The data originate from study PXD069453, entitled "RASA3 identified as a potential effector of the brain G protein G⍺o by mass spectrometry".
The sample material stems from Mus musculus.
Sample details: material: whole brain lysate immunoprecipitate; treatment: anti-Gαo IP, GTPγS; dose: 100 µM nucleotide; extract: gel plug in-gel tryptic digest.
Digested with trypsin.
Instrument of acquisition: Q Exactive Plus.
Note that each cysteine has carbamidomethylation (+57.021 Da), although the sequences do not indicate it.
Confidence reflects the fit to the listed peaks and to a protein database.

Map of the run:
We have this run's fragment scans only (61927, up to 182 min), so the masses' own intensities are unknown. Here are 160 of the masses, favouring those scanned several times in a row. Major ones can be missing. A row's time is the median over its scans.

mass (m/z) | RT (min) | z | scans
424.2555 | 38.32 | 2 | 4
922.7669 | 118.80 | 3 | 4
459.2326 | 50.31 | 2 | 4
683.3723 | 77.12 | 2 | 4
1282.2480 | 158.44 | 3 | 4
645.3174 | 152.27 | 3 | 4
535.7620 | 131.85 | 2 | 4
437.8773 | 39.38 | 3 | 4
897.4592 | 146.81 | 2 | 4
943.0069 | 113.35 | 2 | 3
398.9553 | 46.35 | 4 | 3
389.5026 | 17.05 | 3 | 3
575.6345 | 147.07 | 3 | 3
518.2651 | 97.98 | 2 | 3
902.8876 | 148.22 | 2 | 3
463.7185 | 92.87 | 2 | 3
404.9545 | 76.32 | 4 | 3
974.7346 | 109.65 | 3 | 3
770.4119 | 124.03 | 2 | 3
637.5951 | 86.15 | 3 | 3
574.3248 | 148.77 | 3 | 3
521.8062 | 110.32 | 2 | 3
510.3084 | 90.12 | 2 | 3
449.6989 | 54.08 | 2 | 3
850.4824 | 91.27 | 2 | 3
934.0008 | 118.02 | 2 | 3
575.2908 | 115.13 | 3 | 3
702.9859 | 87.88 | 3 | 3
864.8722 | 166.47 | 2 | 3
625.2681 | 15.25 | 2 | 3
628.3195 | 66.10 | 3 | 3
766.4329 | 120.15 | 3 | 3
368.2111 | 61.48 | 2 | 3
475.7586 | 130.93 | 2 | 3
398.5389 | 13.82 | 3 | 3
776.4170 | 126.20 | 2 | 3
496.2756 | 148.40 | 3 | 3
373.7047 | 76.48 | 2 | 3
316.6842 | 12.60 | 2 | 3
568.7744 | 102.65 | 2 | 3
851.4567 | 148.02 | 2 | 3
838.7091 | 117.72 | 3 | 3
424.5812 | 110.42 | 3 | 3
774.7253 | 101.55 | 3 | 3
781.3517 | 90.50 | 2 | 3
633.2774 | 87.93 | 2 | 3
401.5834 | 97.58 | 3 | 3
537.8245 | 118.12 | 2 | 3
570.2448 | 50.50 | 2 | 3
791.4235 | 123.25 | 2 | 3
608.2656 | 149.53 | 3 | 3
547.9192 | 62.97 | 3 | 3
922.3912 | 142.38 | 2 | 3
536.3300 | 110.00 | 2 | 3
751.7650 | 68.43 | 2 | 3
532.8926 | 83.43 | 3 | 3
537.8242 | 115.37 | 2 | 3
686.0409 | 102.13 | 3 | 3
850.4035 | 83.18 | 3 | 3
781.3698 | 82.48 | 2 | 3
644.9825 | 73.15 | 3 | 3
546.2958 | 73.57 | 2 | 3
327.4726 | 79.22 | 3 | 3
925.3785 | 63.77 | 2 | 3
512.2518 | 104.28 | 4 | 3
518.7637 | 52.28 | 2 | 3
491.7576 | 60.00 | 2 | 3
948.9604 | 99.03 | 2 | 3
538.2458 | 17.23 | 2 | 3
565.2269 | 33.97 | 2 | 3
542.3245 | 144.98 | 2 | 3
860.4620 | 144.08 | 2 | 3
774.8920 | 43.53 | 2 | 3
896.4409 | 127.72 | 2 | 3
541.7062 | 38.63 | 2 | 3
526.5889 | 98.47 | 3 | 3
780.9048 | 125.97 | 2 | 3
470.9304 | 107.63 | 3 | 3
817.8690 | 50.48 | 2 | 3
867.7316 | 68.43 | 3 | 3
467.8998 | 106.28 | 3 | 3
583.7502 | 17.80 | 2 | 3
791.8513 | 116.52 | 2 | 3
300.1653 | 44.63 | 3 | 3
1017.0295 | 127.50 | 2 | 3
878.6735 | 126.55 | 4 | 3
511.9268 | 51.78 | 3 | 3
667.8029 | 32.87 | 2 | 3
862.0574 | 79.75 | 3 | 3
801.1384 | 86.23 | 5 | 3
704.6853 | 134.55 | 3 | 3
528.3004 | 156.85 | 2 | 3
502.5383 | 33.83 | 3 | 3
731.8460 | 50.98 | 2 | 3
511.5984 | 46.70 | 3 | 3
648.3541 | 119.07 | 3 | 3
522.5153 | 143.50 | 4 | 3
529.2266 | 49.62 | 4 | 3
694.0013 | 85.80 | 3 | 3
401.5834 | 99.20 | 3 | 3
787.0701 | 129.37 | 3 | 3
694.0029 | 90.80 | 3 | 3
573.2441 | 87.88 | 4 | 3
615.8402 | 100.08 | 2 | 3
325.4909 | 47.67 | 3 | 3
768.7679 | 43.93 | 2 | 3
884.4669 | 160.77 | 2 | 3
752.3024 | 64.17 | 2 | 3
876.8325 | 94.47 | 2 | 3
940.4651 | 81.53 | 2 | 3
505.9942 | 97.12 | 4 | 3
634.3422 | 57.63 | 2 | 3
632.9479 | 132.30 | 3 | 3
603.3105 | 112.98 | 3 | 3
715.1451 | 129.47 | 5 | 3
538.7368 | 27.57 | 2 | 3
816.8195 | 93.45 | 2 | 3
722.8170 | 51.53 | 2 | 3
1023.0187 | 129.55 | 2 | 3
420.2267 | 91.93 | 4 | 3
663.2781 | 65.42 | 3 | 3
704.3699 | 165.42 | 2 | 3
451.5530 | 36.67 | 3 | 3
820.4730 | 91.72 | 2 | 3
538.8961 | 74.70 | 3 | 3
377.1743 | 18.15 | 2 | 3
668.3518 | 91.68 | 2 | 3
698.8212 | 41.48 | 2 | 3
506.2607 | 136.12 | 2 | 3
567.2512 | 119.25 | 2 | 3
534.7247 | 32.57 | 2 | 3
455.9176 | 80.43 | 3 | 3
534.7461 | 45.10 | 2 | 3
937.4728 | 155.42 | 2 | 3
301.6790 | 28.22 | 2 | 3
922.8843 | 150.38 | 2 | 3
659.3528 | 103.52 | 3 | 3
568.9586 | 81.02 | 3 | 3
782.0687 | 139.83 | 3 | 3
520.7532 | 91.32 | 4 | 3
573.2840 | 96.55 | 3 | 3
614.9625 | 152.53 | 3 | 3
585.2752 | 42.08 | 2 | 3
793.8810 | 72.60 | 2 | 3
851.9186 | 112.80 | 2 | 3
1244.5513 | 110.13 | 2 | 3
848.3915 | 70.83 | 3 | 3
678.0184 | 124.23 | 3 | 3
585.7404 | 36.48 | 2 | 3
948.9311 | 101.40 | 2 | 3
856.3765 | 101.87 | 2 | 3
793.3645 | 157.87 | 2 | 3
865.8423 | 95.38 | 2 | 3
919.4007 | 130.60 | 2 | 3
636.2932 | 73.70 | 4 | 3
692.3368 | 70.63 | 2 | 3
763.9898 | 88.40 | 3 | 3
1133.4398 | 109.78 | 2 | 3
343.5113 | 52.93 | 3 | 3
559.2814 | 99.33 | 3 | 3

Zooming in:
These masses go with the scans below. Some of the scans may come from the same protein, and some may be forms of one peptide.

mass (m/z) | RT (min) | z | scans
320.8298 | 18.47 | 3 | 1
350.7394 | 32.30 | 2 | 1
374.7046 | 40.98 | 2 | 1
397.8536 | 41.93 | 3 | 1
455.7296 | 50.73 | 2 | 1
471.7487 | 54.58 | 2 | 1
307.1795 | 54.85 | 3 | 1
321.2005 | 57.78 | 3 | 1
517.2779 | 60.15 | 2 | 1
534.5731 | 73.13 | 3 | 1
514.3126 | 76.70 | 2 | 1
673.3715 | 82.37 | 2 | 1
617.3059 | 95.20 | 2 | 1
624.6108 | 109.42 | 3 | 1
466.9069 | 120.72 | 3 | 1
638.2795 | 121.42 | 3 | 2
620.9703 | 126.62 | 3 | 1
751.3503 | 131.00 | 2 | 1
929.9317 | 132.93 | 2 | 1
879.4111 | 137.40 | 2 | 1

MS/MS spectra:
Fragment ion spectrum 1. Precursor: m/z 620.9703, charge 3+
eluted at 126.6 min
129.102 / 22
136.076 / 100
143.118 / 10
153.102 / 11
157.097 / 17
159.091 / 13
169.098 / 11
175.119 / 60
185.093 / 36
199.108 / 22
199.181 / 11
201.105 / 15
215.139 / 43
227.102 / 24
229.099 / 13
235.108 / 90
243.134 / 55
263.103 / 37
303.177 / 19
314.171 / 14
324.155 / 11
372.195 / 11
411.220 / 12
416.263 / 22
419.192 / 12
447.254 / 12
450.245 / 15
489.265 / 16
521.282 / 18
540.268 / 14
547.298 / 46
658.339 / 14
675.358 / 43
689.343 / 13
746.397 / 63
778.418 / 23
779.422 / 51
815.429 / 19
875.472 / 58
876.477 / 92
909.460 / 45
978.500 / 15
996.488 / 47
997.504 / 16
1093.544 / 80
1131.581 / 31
Assignments:
| m/z | ion |
|---|---|
| 175.119 | y1 +R |
| 303.177 | y2 +Q |
| 416.263 | y3 +L |
| 547.298 | y4 +M |
| 675.358 | y5 +Q |
| 746.397 | y6 +A |
| 909.460 | y7 +Y |
| 996.488 | y8 +S |
| 1093.544 | y9 +P |
| 243.134 | b2 +LE |
| 314.171 | b3 +A |
| 411.220 | b4 +P |
| 540.268 | b5 +E |
| 658.339 | y5-NH3 |
| 215.139 | a2 |
| 157.097 | internal-PS-CO |
| 169.098 | internal-AP |
| 185.093 | internal-PS |
| 199.108 | internal-PE-CO |
| 201.105 | internal-PM-CO |
| 227.102 | internal-PE |
| 229.099 | internal-PM |
| 235.108 | internal-YA |
| 324.155 | internal-PEP |
| 419.192 | internal-PSYA |
| 136.076 | imm(Y) |
Sequence: LEAPEPMPSYAQMLQR
Confidence in the match: 0.99
Protein: Ceramide synthase 1 (Cers1, P27545)
Apparently also in the isolation window: DFTPSGIAGAFR, charge 2, m/z 619.81; its peaks: b2 263.103, y4 450.245, y5 521.282, y8 778.418, y9 875.472

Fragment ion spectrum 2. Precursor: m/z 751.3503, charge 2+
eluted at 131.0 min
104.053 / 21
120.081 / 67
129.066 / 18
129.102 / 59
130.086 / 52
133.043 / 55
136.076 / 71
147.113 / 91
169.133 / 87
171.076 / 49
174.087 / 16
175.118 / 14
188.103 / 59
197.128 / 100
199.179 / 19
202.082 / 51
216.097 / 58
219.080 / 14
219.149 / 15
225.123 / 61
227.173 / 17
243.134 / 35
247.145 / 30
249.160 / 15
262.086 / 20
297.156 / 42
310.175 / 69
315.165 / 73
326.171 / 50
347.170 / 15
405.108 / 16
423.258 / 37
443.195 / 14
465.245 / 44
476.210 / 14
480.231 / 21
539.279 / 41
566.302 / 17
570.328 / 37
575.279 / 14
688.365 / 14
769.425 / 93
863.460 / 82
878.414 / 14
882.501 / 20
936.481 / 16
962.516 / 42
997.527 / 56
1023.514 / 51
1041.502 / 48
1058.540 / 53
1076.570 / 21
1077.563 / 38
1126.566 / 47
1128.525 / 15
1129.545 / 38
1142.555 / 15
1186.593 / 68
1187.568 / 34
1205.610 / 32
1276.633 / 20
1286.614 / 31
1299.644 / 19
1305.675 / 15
Assignments:
| m/z | ion |
|---|---|
| 147.113 | y1 +K |
| 310.175 | y2 +Y |
| 423.258 | y3 +L |
| 570.328 | y4 +F |
| 769.425 | y6 +AQ |
| 882.501 | y7 +I |
| 997.527 | y8 +D |
| 1126.566 | y9 +E |
| 1286.614 | y10 +C |
| 216.097 | b2 +NT |
| 129.102 | y1-H2O |
| 130.086 | y1-NH3 |
| 188.103 | a2 |
| 347.170 | internal-AQF |
| 405.108 | internal-CED |
| 120.081 | imm(F) |
| 133.043 | imm(C(cam)) |
| 136.076 | imm(Y) |
Sequence: NTCEDIAQFLYK
Confidence in the match: 0.99
Protein: Cytohesin-1 (Cyth1, Q9QX11)

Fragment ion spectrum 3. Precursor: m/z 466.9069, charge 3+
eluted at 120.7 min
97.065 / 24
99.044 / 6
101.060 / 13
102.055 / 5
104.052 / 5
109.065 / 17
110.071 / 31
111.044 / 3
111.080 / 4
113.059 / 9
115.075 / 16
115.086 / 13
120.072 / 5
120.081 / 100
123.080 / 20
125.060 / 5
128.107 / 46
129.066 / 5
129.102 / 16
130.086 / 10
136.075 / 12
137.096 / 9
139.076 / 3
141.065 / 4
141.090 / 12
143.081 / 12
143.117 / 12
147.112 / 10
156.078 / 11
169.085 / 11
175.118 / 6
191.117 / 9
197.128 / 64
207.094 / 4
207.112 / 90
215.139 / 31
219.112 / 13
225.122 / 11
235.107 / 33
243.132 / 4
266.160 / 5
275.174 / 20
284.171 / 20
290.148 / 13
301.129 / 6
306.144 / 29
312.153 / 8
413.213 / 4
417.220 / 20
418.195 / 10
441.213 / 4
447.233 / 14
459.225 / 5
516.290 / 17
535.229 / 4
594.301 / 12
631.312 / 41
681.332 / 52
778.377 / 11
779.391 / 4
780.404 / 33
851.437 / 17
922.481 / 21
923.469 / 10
Assignments:
| m/z | ion |
|---|---|
| 147.112 | y1 +K |
| 284.171 | y2 +H |
| 447.233 | y3 +Y |
| 594.301 | y4 +F |
| 681.332 | y5 +S |
| 780.404 | y6 +V |
| 851.437 | y7 +A |
| 922.481 | y8 +A |
| 243.132 | b2 +EL |
| 129.102 | y1-H2O |
| 130.086 | y1-NH3 |
| 266.160 | y2-H2O |
| 417.220 | y7-H2O^2+ |
| 225.122 | b2-H2O |
| 312.153 | b3-H2O |
| 459.225 | b4-H2O |
| 102.055 | a1 |
| 215.139 | a2 |
| 290.148 | internal-FAA |
| 306.144 | internal-SFA |
| 535.229 | internal-SFYH |
| 110.071 | imm(H) |
| 120.081 | imm(F) |
| 136.075 | imm(Y) |
Sequence: ELSFAAVSFYHK
Confidence in the match: 0.99
Protein: Fatty acid synthase (Fasn, P19096)

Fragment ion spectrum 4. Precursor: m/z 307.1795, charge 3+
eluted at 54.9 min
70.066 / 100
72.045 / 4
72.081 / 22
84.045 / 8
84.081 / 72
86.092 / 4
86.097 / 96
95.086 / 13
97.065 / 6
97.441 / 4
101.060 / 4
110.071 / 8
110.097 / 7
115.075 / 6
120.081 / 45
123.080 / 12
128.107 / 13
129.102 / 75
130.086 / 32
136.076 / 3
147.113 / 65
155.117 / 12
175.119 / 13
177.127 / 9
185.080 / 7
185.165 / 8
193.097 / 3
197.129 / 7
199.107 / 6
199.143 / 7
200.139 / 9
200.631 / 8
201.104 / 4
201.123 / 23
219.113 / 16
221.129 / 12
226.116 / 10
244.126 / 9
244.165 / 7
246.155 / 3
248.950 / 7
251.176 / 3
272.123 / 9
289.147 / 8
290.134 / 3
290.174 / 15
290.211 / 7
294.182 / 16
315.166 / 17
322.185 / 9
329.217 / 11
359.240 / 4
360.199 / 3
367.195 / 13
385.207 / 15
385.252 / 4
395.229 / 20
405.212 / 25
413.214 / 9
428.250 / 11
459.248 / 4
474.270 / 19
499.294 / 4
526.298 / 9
Assignments:
| m/z | ion |
|---|---|
| 147.113 | y1 +K |
| 294.182 | y2 +F |
| 395.229 | y3 +T |
| 200.139 | b2 +AK |
| 315.166 | b3 +D |
| 428.250 | b4 +L |
| 129.102 | y1-H2O |
| 130.086 | y1-NH3 |
| 474.270 | y4-H2O |
| 199.107 | internal-PT |
| 70.066 | imm(P) |
| 84.081 | imm(K-NH3) |
| 86.097 | imm(L/I) |
| 120.081 | imm(F) |
Sequence: AKDLPTFK
Confidence in the match: 0.99
Protein: Phosphatidylinositol 5-phosphate 4-kinase type-2 beta (Pip4k2b, Q80XI4)

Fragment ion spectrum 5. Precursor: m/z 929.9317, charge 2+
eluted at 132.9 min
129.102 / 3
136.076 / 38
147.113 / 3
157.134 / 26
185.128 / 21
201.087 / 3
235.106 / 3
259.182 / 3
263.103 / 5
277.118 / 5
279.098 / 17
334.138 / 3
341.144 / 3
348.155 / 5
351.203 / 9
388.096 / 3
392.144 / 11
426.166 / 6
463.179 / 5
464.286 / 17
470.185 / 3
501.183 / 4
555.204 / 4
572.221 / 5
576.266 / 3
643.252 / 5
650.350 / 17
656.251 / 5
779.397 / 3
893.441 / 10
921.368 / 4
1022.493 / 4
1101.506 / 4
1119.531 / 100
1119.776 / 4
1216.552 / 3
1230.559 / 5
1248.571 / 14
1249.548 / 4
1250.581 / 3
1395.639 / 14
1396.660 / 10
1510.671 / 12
Assignments: nothing assigned
Sequence: unknown
Some peaks fit a peptide that may have been co-isolated: ALYDFEPENEGELGFK, charge 2, m/z 929.43; its peaks: y1 147.113, b2 185.128, y3 351.203, y4 464.286, y6 650.350, y7 779.397, y8 893.441, y10 1119.531, y11 1248.571, y12 1395.639, y13 1510.671

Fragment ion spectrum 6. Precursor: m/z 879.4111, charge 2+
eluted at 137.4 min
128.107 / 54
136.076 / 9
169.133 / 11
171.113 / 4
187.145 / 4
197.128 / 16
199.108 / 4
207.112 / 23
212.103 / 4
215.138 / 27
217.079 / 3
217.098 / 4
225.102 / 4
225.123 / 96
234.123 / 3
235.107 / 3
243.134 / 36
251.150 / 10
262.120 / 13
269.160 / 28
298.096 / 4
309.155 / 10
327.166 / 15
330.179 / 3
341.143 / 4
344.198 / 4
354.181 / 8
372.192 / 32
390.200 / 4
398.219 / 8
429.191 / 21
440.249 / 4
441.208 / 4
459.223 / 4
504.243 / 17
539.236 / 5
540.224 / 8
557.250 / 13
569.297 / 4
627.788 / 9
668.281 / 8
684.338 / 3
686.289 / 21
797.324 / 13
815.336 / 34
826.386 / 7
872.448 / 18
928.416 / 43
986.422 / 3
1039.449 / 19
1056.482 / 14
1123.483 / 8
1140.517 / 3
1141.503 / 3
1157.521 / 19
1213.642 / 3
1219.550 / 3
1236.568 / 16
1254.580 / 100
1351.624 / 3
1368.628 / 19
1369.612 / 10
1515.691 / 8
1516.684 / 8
Assignments:
| m/z | ion |
|---|---|
| 269.160 | y2 +HI |
| 429.191 | y3 +C |
| 557.250 | y4 +Q |
| 686.289 | y5 +E |
| 815.336 | y6 +E |
| 928.416 | y7 +L |
| 1056.482 | y8 +Q |
| 1157.521 | y9 +T |
| 1254.580 | y10 +P |
| 627.788 | y10^2+ |
| 1368.628 | y11 +N |
| 1515.691 | y12 +F |
| 243.134 | b2 +(+42.01)-LS |
| 390.200 | b3 +F |
| 504.243 | b4 +N |
| 251.150 | y2-H2O |
| 539.236 | y4-H2O |
| 540.224 | y4-NH3 |
| 668.281 | y5-H2O |
| 797.324 | y6-H2O |
| 1039.449 | y8-NH3 |
| 1236.568 | y10-H2O |
| 225.123 | b2-H2O |
| 372.192 | b3-H2O |
| 684.338 | b6-H2O |
| 128.107 | a1 |
| 215.138 | a2 |
| 171.113 | internal-PT-CO |
| 199.108 | internal-PT |
| 207.112 | internal-SF-CO |
| 212.103 | internal-NP |
| 217.098 | internal-SF-H2O |
| 234.123 | internal-FN-CO |
| 235.107 | internal-SF |
| 262.120 | internal-FN |
| 298.096 | internal-CH |
| 309.155 | internal-PTQ-H2O |
| 327.166 | internal-PTQ |
| 440.249 | internal-PTQL |
| 441.208 | internal-NPTQ |
| 1516.684 | y12 M+1 |
Sequence: (+42.01)-LSFNPTQLEEQCHI
Confidence in the match: 0.85
Protein: Beta-lactoglobulin (LGB, P02754, Bos taurus), a common contaminant

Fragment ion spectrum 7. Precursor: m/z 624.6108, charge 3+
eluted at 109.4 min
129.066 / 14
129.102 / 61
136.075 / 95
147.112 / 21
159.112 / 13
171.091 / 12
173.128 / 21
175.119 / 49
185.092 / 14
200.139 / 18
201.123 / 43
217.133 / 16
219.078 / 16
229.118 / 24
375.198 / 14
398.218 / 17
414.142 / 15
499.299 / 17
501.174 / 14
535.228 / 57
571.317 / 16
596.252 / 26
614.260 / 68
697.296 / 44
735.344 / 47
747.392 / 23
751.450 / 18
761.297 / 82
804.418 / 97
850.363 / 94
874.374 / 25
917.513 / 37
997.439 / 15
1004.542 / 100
Assignments:
| m/z | ion |
|---|---|
| 147.112 | y1 +K |
| 375.198 | y3 +NN |
| 535.228 | y4 +C |
| 735.344 | y6 +SI |
| 850.363 | y7 +D |
| 997.439 | y8 +F |
| 414.142 | b3 +M(+15.99)HE |
| 501.174 | b4 +S |
| 129.102 | y1-H2O |
Sequence: M(+15.99)HESMKLFDSICNNK as its M+2 isotope
Confidence in the match: 0.90
Protein: Guanine nucleotide-binding protein G(i) subunit alpha-1 (Gnai1, B2RSH2) (or a close relative)

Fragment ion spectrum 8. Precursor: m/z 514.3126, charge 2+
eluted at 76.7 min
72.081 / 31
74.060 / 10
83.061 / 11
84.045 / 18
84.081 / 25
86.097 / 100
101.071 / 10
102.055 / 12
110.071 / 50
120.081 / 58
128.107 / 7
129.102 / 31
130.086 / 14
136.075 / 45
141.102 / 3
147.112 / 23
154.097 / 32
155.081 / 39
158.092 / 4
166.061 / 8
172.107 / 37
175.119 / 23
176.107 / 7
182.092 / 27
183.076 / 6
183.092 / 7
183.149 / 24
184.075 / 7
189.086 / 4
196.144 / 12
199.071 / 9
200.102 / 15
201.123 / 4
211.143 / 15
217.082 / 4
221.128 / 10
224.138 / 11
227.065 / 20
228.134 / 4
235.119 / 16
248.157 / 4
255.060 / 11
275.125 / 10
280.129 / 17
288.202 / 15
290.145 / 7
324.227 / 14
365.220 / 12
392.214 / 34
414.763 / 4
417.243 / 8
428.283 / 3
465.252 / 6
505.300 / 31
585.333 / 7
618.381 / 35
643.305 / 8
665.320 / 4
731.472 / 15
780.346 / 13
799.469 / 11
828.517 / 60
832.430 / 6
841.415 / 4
Assignments:
| m/z | ion |
|---|---|
| 147.112 | y1 +K |
| 248.157 | y2 +T |
| 392.214 | y4 +GS |
| 505.300 | y5 +I |
| 618.381 | y6 +L |
| 731.472 | y7 +L |
| 828.517 | y8 +P |
| 414.763 | y8^2+ |
| 200.102 | b2 +QA |
| 129.102 | y1-H2O |
| 130.086 | y1-NH3 |
| 182.092 | b2-H2O |
| 183.076 | b2-NH3 |
| 280.129 | b3-NH3 |
| 101.071 | a1 |
| 172.107 | a2 |
| 324.227 | internal-PLL |
| 74.060 | imm(T) |
| 84.045 | imm(Q-NH3) |
| 84.081 | imm(K-NH3) |
| 86.097 | imm(L/I) |
Sequence: QAPLLIGSTK
Confidence in the match: 0.99
Protein: Fatty acid synthase (Fasn, P19096)

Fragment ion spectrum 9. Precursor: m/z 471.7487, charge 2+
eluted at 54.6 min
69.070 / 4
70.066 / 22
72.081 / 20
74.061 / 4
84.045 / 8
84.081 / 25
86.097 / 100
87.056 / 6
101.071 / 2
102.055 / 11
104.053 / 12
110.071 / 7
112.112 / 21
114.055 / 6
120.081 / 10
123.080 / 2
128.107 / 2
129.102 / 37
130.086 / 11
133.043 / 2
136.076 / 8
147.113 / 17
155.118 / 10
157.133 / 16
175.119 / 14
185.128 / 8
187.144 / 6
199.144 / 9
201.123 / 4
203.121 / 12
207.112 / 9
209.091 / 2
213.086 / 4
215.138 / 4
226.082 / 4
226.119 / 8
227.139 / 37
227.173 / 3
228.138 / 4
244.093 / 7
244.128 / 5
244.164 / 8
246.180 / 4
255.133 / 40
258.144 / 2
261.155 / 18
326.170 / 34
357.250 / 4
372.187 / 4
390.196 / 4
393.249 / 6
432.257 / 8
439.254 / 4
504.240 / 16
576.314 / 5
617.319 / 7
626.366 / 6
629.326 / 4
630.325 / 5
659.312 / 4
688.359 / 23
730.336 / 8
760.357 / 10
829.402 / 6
Assignments:
| m/z | ion |
|---|---|
| 147.113 | y1 +K |
| 261.155 | y2 +N |
| 390.196 | y3 +E |
| 504.240 | y4 +N |
| 617.319 | y5 +L |
| 688.359 | y6 +A |
| 255.133 | b2 +(+26.02)-ID |
| 326.170 | b3 +A |
| 439.254 | b4 +L |
| 129.102 | y1-H2O |
| 130.086 | y1-NH3 |
| 244.128 | y2-NH3 |
| 372.187 | y3-H2O |
| 112.112 | a1 |
| 227.139 | a2 |
| 157.133 | internal-AL-CO |
| 185.128 | internal-AL |
| 226.082 | internal-NE-H2O |
| 244.093 | internal-NE |
| 84.045 | imm(E-H2O) |
| 84.081 | imm(K-NH3) |
| 86.097 | imm(L/I) |
| 87.056 | imm(N) |
| 102.055 | imm(E) |
Sequence: (+26.02)-IDALNENK
Confidence in the match: 0.75
Protein: Beta-lactoglobulin (LGB, P02754, Bos taurus), a common contaminant, if the peptide is right

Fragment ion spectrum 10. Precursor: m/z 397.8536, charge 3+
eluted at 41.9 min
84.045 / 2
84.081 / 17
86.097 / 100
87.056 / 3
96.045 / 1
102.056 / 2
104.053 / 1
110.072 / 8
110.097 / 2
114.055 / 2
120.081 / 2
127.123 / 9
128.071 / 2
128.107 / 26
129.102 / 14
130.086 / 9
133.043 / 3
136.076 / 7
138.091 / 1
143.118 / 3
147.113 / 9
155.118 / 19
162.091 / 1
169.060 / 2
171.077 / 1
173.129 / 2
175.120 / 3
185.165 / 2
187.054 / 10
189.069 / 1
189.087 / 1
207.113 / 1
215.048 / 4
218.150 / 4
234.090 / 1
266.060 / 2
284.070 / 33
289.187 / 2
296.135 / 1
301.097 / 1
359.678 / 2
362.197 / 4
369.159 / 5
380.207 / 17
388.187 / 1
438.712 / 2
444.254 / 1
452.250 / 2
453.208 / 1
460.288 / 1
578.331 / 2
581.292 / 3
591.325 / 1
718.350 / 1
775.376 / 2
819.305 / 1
Assignments:
| m/z | ion |
|---|---|
| 147.113 | y1 +K |
| 218.150 | y2 +A |
| 289.187 | y3 +A |
| 452.250 | y4 +Y |
| 581.292 | y5 +E |
| 718.350 | y6 +H |
| 359.678 | y6^2+ |
| 775.376 | y7 +G |
| 388.187 | y7^2+ |
| 438.712 | y8^2+ +T |
| 129.102 | y1-H2O |
| 130.086 | y1-NH3 |
| 128.107 | a1 |
| 296.135 | internal-TGH |
| 84.045 | imm(E-H2O) |
| 84.081 | imm(K-NH3) |
| 86.097 | imm(L/I) |
| 102.056 | imm(E) |
| 110.072 | imm(H) |
| 133.043 | imm(C(cam)) |
| 136.076 | imm(Y) |
Sequence: (+42.01)-LCTGHEYAAK
Confidence in the match: 0.75
Protein: Calcium/calmodulin-dependent protein kinase type II subunit beta (Camk2b, P28652), if the peptide is right

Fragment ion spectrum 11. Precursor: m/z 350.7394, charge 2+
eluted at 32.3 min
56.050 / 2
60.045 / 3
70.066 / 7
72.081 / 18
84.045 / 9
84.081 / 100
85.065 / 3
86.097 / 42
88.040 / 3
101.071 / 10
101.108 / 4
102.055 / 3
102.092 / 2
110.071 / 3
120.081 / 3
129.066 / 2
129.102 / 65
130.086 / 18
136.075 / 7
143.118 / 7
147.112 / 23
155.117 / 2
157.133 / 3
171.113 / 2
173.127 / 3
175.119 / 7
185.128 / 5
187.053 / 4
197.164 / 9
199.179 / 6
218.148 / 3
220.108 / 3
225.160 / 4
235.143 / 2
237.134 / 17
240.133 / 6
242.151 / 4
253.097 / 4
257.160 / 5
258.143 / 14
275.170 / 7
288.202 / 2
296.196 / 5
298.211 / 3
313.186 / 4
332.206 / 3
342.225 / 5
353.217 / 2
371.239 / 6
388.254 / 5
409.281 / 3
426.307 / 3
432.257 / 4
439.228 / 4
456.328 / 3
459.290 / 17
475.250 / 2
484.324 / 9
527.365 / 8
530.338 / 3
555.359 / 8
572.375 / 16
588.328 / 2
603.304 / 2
Assignments:
| m/z | ion |
|---|---|
| 147.112 | y1 +K |
| 218.148 | y2 +A |
| 275.170 | y3 +G |
| 388.254 | y4 +L |
| 185.128 | b2 +AL |
| 426.307 | b4 +KL |
| 129.102 | y1-H2O |
| 130.086 | y1-NH3 |
| 257.160 | y3-H2O |
| 258.143 | y3-NH3 |
| 296.196 | b3-NH3 |
| 409.281 | b4-NH3 |
| 157.133 | a2 |
| 342.225 | parent-NH3^2+ |
| 242.151 | internal-LGA |
| 84.081 | imm(K-NH3) |
| 86.097 | imm(L/I) |
| 101.108 | imm(K) |
Sequence: ALKLGAK
Confidence in the match: 0.75
Protein: Coatomer subunit delta (Arcn1, Q5XJY5) (or a close relative), if the peptide is right

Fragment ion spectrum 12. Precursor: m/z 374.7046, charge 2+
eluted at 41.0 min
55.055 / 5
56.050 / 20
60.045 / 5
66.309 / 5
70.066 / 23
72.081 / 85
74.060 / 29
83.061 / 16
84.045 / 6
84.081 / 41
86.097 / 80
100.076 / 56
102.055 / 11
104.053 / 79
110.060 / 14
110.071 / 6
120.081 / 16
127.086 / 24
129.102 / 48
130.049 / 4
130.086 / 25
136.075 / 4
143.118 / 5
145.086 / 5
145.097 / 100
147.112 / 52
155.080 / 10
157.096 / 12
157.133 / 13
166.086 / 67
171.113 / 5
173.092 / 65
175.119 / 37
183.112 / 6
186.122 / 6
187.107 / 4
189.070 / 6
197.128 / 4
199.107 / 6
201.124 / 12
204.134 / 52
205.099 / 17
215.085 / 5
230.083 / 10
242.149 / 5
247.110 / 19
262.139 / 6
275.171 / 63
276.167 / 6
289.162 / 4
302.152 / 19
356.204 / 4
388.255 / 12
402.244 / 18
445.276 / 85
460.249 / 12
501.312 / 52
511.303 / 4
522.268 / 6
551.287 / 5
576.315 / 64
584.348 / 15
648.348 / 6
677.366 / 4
Assignments:
| m/z | ion |
|---|---|
| 147.112 | y1 +K |
| 204.134 | y2 +G |
| 275.171 | y3 +A |
| 388.255 | y4 +L |
| 445.276 | y5 +G |
| 576.315 | y6 +M |
| 677.366 | y7 +T |
| 173.092 | b2 +AT |
| 129.102 | y1-H2O |
| 130.086 | y1-NH3 |
| 186.122 | y2-H2O |
| 187.107 | y2-NH3 |
| 155.080 | b2-H2O |
| 145.097 | a2 |
| 143.118 | internal-GL-CO |
| 171.113 | internal-GL |
| 189.070 | internal-MG |
| 242.149 | internal-GLA |
| 302.152 | internal-MGL |
| 74.060 | imm(T) |
| 84.081 | imm(K-NH3) |
| 86.097 | imm(L/I) |
| 104.053 | imm(M) |
Sequence: ATMGLAGK
Confidence in the match: 0.99
Protein: Alpha-1,3/1,6-mannosyltransferase ALG2 (Alg2, Q9DBE8)

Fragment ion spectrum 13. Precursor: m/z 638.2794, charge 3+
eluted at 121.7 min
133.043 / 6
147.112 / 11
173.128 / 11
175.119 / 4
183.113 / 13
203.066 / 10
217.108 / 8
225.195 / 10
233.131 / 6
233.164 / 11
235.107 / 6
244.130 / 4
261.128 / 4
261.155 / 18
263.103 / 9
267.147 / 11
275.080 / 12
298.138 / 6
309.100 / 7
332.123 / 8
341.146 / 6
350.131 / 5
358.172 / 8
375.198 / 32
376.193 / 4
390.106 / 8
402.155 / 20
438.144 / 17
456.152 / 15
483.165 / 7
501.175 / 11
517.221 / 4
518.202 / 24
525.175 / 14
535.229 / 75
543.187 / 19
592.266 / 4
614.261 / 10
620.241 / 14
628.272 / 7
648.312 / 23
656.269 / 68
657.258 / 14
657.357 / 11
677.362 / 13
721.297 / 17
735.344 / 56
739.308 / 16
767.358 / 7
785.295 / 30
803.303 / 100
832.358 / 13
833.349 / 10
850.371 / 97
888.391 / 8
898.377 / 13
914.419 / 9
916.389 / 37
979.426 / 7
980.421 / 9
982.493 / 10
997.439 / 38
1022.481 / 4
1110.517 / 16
Assignments:
| m/z | ion |
|---|---|
| 147.112 | y1 +K |
| 261.155 | y2 +N |
| 375.198 | y3 +N |
| 535.229 | y4 +C |
| 648.312 | y5 +I |
| 735.344 | y6 +S |
| 850.371 | y7 +D |
| 997.439 | y8 +F |
| 1110.517 | y9 +L |
| 501.175 | b4 |
| 244.130 | y2-NH3 |
| 358.172 | y3-NH3 |
| 517.221 | y4-H2O |
| 518.202 | y4-NH3 |
| 832.358 | y7-H2O |
| 833.349 | y7-NH3 |
| 979.426 | y8-H2O |
| 980.421 | y8-NH3 |
| 483.165 | b4-H2O |
| 203.066 | internal-DS |
| 235.107 | internal-FD-CO |
| 263.103 | internal-FD |
| 275.080 | internal-CN |
| 332.123 | internal-FDS-H2O |
| 350.131 | internal-FDS |
| 133.043 | imm(C(cam)) |
Sequence: M(+15.99)HESMK(+43.01)LFDSICNNK
Confidence in the match: 0.90
Protein: Guanine nucleotide-binding protein G(i) subunit alpha-1 (Gnai1, B2RSH2) (or a close relative)

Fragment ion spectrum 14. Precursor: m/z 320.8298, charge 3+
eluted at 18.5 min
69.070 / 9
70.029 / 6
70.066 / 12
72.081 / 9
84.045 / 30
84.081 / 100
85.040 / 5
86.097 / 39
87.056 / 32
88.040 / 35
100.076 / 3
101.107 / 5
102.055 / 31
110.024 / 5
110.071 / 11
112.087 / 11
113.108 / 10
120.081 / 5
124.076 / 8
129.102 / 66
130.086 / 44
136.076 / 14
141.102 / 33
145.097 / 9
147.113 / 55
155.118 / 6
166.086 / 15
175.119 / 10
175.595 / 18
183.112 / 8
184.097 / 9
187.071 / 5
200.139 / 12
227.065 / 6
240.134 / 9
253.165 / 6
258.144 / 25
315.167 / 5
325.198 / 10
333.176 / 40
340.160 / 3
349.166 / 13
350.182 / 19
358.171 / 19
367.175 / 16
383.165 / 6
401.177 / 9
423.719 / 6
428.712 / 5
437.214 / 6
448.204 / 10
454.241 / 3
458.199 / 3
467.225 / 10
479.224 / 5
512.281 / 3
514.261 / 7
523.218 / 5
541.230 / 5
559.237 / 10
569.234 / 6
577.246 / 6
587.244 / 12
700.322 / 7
Assignments:
| m/z | ion |
|---|---|
| 147.113 | y1 +K |
| 333.176 | y3 +GE |
| 448.204 | y4 +D |
| 577.246 | y5 +E |
| 367.175 | y6^2+ +R |
| 423.719 | y7^2+ +L |
| 129.102 | y1-H2O |
| 130.086 | y1-NH3 |
| 258.144 | y2-H2O |
| 315.167 | y3-H2O |
| 559.237 | y5-H2O |
| 358.171 | y6-H2O^2+ |
| 87.056 | a1 |
| 200.139 | a2 |
| 383.165 | internal-RED-H2O |
| 401.177 | internal-RED |
| 458.199 | internal-REDG |
| 514.261 | internal-LRED |
| 84.045 | imm(E-H2O) |
| 84.081 | imm(K-NH3) |
| 86.097 | imm(L/I) |
| 88.040 | imm(D) |
| 101.107 | imm(K) |
| 102.055 | imm(E) |
| 112.087 | imm(R-NH3) |
Sequence: NLREDGEK
Confidence in the match: 0.99
Protein: Guanine nucleotide-binding protein G(i) subunit alpha-1 (Gnai1, B2RSH2) (or a close relative)

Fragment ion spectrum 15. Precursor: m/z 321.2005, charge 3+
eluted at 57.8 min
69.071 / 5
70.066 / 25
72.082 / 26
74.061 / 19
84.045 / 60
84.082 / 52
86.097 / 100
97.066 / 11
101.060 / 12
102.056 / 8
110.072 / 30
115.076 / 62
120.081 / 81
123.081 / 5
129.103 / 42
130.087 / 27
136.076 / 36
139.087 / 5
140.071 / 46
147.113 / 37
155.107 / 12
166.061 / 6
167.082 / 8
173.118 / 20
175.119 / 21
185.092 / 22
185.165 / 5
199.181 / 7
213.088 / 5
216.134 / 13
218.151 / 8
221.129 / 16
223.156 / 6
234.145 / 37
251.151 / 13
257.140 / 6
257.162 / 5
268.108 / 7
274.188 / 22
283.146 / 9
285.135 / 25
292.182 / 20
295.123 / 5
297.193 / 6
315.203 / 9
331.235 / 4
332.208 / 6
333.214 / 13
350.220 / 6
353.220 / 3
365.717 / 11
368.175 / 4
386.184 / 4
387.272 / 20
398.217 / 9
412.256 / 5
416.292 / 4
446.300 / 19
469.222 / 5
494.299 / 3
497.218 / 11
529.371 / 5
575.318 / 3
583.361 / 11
Assignments:
| m/z | ion |
|---|---|
| 175.119 | y1 +R |
| 274.188 | y2 +V |
| 387.272 | y3 +I |
| 216.134 | b2 +SK |
| 315.203 | b3 +V |
| 412.256 | b4 +P |
| 575.318 | b5 +Y |
| 257.162 | y2-NH3 |
| 297.193 | b3-H2O |
| 70.066 | imm(P) |
| 72.082 | imm(V) |
| 84.082 | imm(K-NH3) |
| 86.097 | imm(L/I) |
| 136.076 | imm(Y) |
Sequence: SKVPYIVR
Confidence in the match: 0.98
Protein: Breakpoint cluster region protein (Bcr, Q6PAJ1) (or a close relative)

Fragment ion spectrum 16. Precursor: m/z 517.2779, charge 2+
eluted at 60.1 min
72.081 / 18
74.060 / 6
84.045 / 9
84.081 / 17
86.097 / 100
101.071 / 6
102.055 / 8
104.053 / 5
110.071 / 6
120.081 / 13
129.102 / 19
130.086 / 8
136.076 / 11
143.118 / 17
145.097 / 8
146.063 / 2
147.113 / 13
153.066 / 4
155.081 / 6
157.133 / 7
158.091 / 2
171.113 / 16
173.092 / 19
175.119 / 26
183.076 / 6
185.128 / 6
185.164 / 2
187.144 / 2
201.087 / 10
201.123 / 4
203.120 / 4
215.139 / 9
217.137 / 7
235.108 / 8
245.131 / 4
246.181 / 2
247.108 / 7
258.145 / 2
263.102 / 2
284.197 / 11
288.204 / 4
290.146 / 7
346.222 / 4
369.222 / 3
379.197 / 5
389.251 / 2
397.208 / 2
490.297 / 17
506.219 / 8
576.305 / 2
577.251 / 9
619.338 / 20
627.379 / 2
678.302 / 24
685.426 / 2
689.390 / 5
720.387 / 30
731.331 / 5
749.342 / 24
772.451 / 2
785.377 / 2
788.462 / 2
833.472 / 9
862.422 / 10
Assignments:
| m/z | ion |
|---|---|
| 175.119 | y1 +R |
| 288.204 | y2 +L |
| 389.251 | y3 +T |
| 490.297 | y4 +T |
| 619.338 | y5 +E |
| 720.387 | y6 +T |
| 833.472 | y7 +L |
| 201.087 | b2 +EA |
| 158.091 | y1-NH3 |
| 183.076 | b2-H2O |
| 397.208 | b4-H2O |
| 102.055 | a1 |
| 173.092 | a2 |
| 157.133 | internal-AL-CO |
| 185.128 | internal-AL |
| 187.144 | internal-LT-CO |
| 215.139 | internal-LT |
| 74.060 | imm(T) |
| 84.045 | imm(E-H2O) |
| 86.097 | imm(L/I) |
Sequence: EALTETTLR
Confidence in the match: 0.99
Protein: Protein phosphatase 1 regulatory subunit 12C (Ppp1r12c, Q3UMT1)

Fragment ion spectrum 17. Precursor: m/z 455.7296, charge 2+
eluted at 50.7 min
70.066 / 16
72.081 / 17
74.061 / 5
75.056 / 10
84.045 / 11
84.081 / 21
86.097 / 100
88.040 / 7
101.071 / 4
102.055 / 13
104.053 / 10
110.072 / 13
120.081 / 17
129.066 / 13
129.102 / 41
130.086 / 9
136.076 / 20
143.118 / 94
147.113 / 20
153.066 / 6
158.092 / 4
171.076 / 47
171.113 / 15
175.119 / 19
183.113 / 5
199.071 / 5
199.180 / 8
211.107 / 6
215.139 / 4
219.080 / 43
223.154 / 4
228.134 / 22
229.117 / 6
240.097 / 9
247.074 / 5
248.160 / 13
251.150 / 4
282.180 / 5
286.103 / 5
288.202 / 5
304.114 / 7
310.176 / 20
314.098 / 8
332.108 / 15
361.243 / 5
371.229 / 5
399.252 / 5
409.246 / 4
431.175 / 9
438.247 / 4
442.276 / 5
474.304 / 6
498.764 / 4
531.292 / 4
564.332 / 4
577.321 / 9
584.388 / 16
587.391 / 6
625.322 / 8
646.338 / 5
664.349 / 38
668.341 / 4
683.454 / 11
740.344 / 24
Assignments:
| m/z | ion |
|---|---|
| 147.113 | y1 +K |
| 310.176 | y2 +Y |
| 409.246 | y3 +V |
| 625.322 | y5 +SE |
| 740.344 | y6 +D |
| 171.113 | b2 +GI |
| 129.102 | y1-H2O |
| 130.086 | y1-NH3 |
| 143.118 | a2 |
| 314.098 | internal-DSE-H2O |
| 332.108 | internal-DSE |
| 431.175 | internal-DSEV |
| 72.081 | imm(V) |
| 84.045 | imm(E-H2O) |
| 84.081 | imm(K-NH3) |
| 86.097 | imm(L/I) |
| 88.040 | imm(D) |
| 102.055 | imm(E) |
| 136.076 | imm(Y) |
Sequence: GIDSEVYK
Confidence in the match: 0.98
Protein: Potassium/sodium hyperpolarization-activated cyclic nucleotide-gated channel 2 (Hcn2, O88703)

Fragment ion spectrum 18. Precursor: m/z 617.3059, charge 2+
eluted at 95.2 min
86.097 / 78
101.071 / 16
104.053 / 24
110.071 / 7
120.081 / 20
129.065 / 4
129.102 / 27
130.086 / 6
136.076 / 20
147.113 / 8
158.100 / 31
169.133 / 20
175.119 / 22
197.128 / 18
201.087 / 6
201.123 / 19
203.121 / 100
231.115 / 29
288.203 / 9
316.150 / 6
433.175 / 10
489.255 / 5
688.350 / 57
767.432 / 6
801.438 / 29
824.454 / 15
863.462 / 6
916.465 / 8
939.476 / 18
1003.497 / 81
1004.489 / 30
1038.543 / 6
Assignments:
| m/z | ion |
|---|---|
| 175.119 | y1 +R |
| 489.255 | y3 +WQ |
| 688.350 | y6 +AGA |
| 801.438 | y7 +I |
| 916.465 | y8 +D |
| 1003.497 | y9 +S |
| 231.115 | b2 +MV |
| 433.175 | b4 +SD |
| 203.121 | a2 |
| 129.065 | internal-AG |
| 316.150 | internal-SDI |
| 86.097 | imm(L/I) |
| 101.071 | imm(Q) |
| 104.053 | imm(M) |
Sequence: MVSDIAGAWQR
Confidence in the match: 0.99
Protein: Alpha-actinin-2 (Actn2, Q9JI91)

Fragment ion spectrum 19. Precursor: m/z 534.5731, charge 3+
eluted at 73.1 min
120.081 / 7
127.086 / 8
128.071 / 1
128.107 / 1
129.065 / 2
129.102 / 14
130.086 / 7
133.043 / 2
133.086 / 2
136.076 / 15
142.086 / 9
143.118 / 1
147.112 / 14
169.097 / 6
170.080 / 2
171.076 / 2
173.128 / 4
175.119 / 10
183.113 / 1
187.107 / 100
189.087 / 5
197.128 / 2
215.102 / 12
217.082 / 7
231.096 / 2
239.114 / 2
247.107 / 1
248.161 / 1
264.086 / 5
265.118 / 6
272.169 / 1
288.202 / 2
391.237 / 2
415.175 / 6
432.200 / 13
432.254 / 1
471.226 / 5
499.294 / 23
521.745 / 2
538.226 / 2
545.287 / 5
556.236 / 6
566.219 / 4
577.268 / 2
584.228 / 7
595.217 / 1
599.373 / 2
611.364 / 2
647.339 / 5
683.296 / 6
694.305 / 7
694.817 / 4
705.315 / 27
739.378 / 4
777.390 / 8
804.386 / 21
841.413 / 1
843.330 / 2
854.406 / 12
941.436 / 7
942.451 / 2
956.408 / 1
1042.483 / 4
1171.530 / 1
Assignments:
| m/z | ion |
|---|---|
| 175.119 | y1 +R |
| 432.200 | y3 +PC |
| 545.287 | y4 +L |
| 705.315 | y5 +C |
| 804.386 | y6 +V |
| 941.436 | y7 +H |
| 471.226 | y7^2+ |
| 1042.483 | y8 +T |
| 521.745 | y8^2+ |
| 1171.530 | y9 +E |
| 694.305 | y11^2+ +SE |
| 215.102 | b2 +DV |
| 415.175 | y3-NH3 |
| 577.268 | y9-H2O^2+ |
| 187.107 | a2 |
| 189.087 | internal-SE-CO |
| 217.082 | internal-SE |
| 231.096 | internal-ET |
| 239.114 | internal-TH |
| 133.043 | imm(C(cam)) |
Sequence: DVSEETHVCLPCR
Confidence in the match: 0.99
Protein: Metabotropic glycine receptor (Gpr158, Q8C419)

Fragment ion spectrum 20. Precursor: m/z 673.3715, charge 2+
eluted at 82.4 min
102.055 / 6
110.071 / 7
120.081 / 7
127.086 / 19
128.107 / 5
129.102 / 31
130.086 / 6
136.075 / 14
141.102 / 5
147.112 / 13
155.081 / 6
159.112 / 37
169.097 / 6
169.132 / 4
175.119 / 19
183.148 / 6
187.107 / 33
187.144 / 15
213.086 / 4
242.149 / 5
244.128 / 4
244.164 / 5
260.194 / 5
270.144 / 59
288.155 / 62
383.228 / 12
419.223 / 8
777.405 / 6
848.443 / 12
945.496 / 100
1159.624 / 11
Assignments:
| m/z | ion |
|---|---|
| 147.112 | y1 +K |
| 419.223 | y4 +SAN |
| 777.405 | y8 |
| 848.443 | y9 +A |
| 945.496 | y10 +P |
| 1159.624 | y12 +TL |
| 187.107 | b2 +SV |
| 288.155 | b3 +T |
| 129.102 | y1-H2O |
| 130.086 | y1-NH3 |
| 244.128 | y2-NH3 |
| 169.097 | b2-H2O |
| 270.144 | b3-H2O |
| 383.228 | b4-H2O |
| 159.112 | a2 |
Sequence: SVTLPASSALSANK
Confidence in the match: 0.99
Protein: Metabotropic glycine receptor (Gpr158, Q8C419)

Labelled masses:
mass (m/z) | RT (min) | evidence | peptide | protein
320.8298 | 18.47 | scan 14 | NLREDGEK | Gnai1 (or a close relative)
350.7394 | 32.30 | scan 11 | ALKLGAK (uncertain) | Arcn1 (or a close relative), if the peptide is right
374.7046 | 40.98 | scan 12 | ATMGLAGK | Alg2
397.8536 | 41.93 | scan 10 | (+42.01)-LCTGHEYAAK (uncertain) | Camk2b, if the peptide is right
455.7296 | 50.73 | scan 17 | GIDSEVYK | Hcn2
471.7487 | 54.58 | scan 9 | (+26.02)-IDALNENK (uncertain) | LGB of Bos taurus, a contaminant, if the peptide is right
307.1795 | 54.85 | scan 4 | AKDLPTFK | Pip4k2b
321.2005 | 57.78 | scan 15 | SKVPYIVR | Bcr (or a close relative)
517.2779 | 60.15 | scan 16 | EALTETTLR | Ppp1r12c
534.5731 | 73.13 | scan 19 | DVSEETHVCLPCR | Gpr158
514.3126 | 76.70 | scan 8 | QAPLLIGSTK | Fasn
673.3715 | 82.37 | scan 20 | SVTLPASSALSANK | Gpr158
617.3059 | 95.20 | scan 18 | MVSDIAGAWQR | Actn2
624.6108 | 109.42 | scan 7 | M(+15.99)HESMKLFDSICNNK as its M+2 isotope | Gnai1 (or a close relative)
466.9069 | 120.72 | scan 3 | ELSFAAVSFYHK | Fasn
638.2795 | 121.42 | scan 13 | M(+15.99)HESMK(+43.01)LFDSICNNK | Gnai1 (or a close relative)
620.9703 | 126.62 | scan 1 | LEAPEPMPSYAQMLQR | Cers1
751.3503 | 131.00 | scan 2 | NTCEDIAQFLYK | Cyth1
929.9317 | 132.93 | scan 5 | unknown | -
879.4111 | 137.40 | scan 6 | (+42.01)-LSFNPTQLEEQCHI | LGB of Bos taurus, a contaminant

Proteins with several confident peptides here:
- Scans 3 and 8: 2 peptides of Fatty acid synthase (Fasn, P19096). These scans cover residues 317-326 and 2408-2419 of its 2504 residues.
- Scans 7, 13 and 14: 2 peptides of Guanine nucleotide-binding protein G(i) subunit alpha-1 (Gnai1, B2RSH2). These scans cover residues 22-29 and 243-257 of its 354 residues. Each could also come from a close relative.
- Scans 19 and 20: 2 peptides of Metabotropic glycine receptor (Gpr158, Q8C419). These scans cover residues 384-396 and 1181-1194 of its 1200 residues.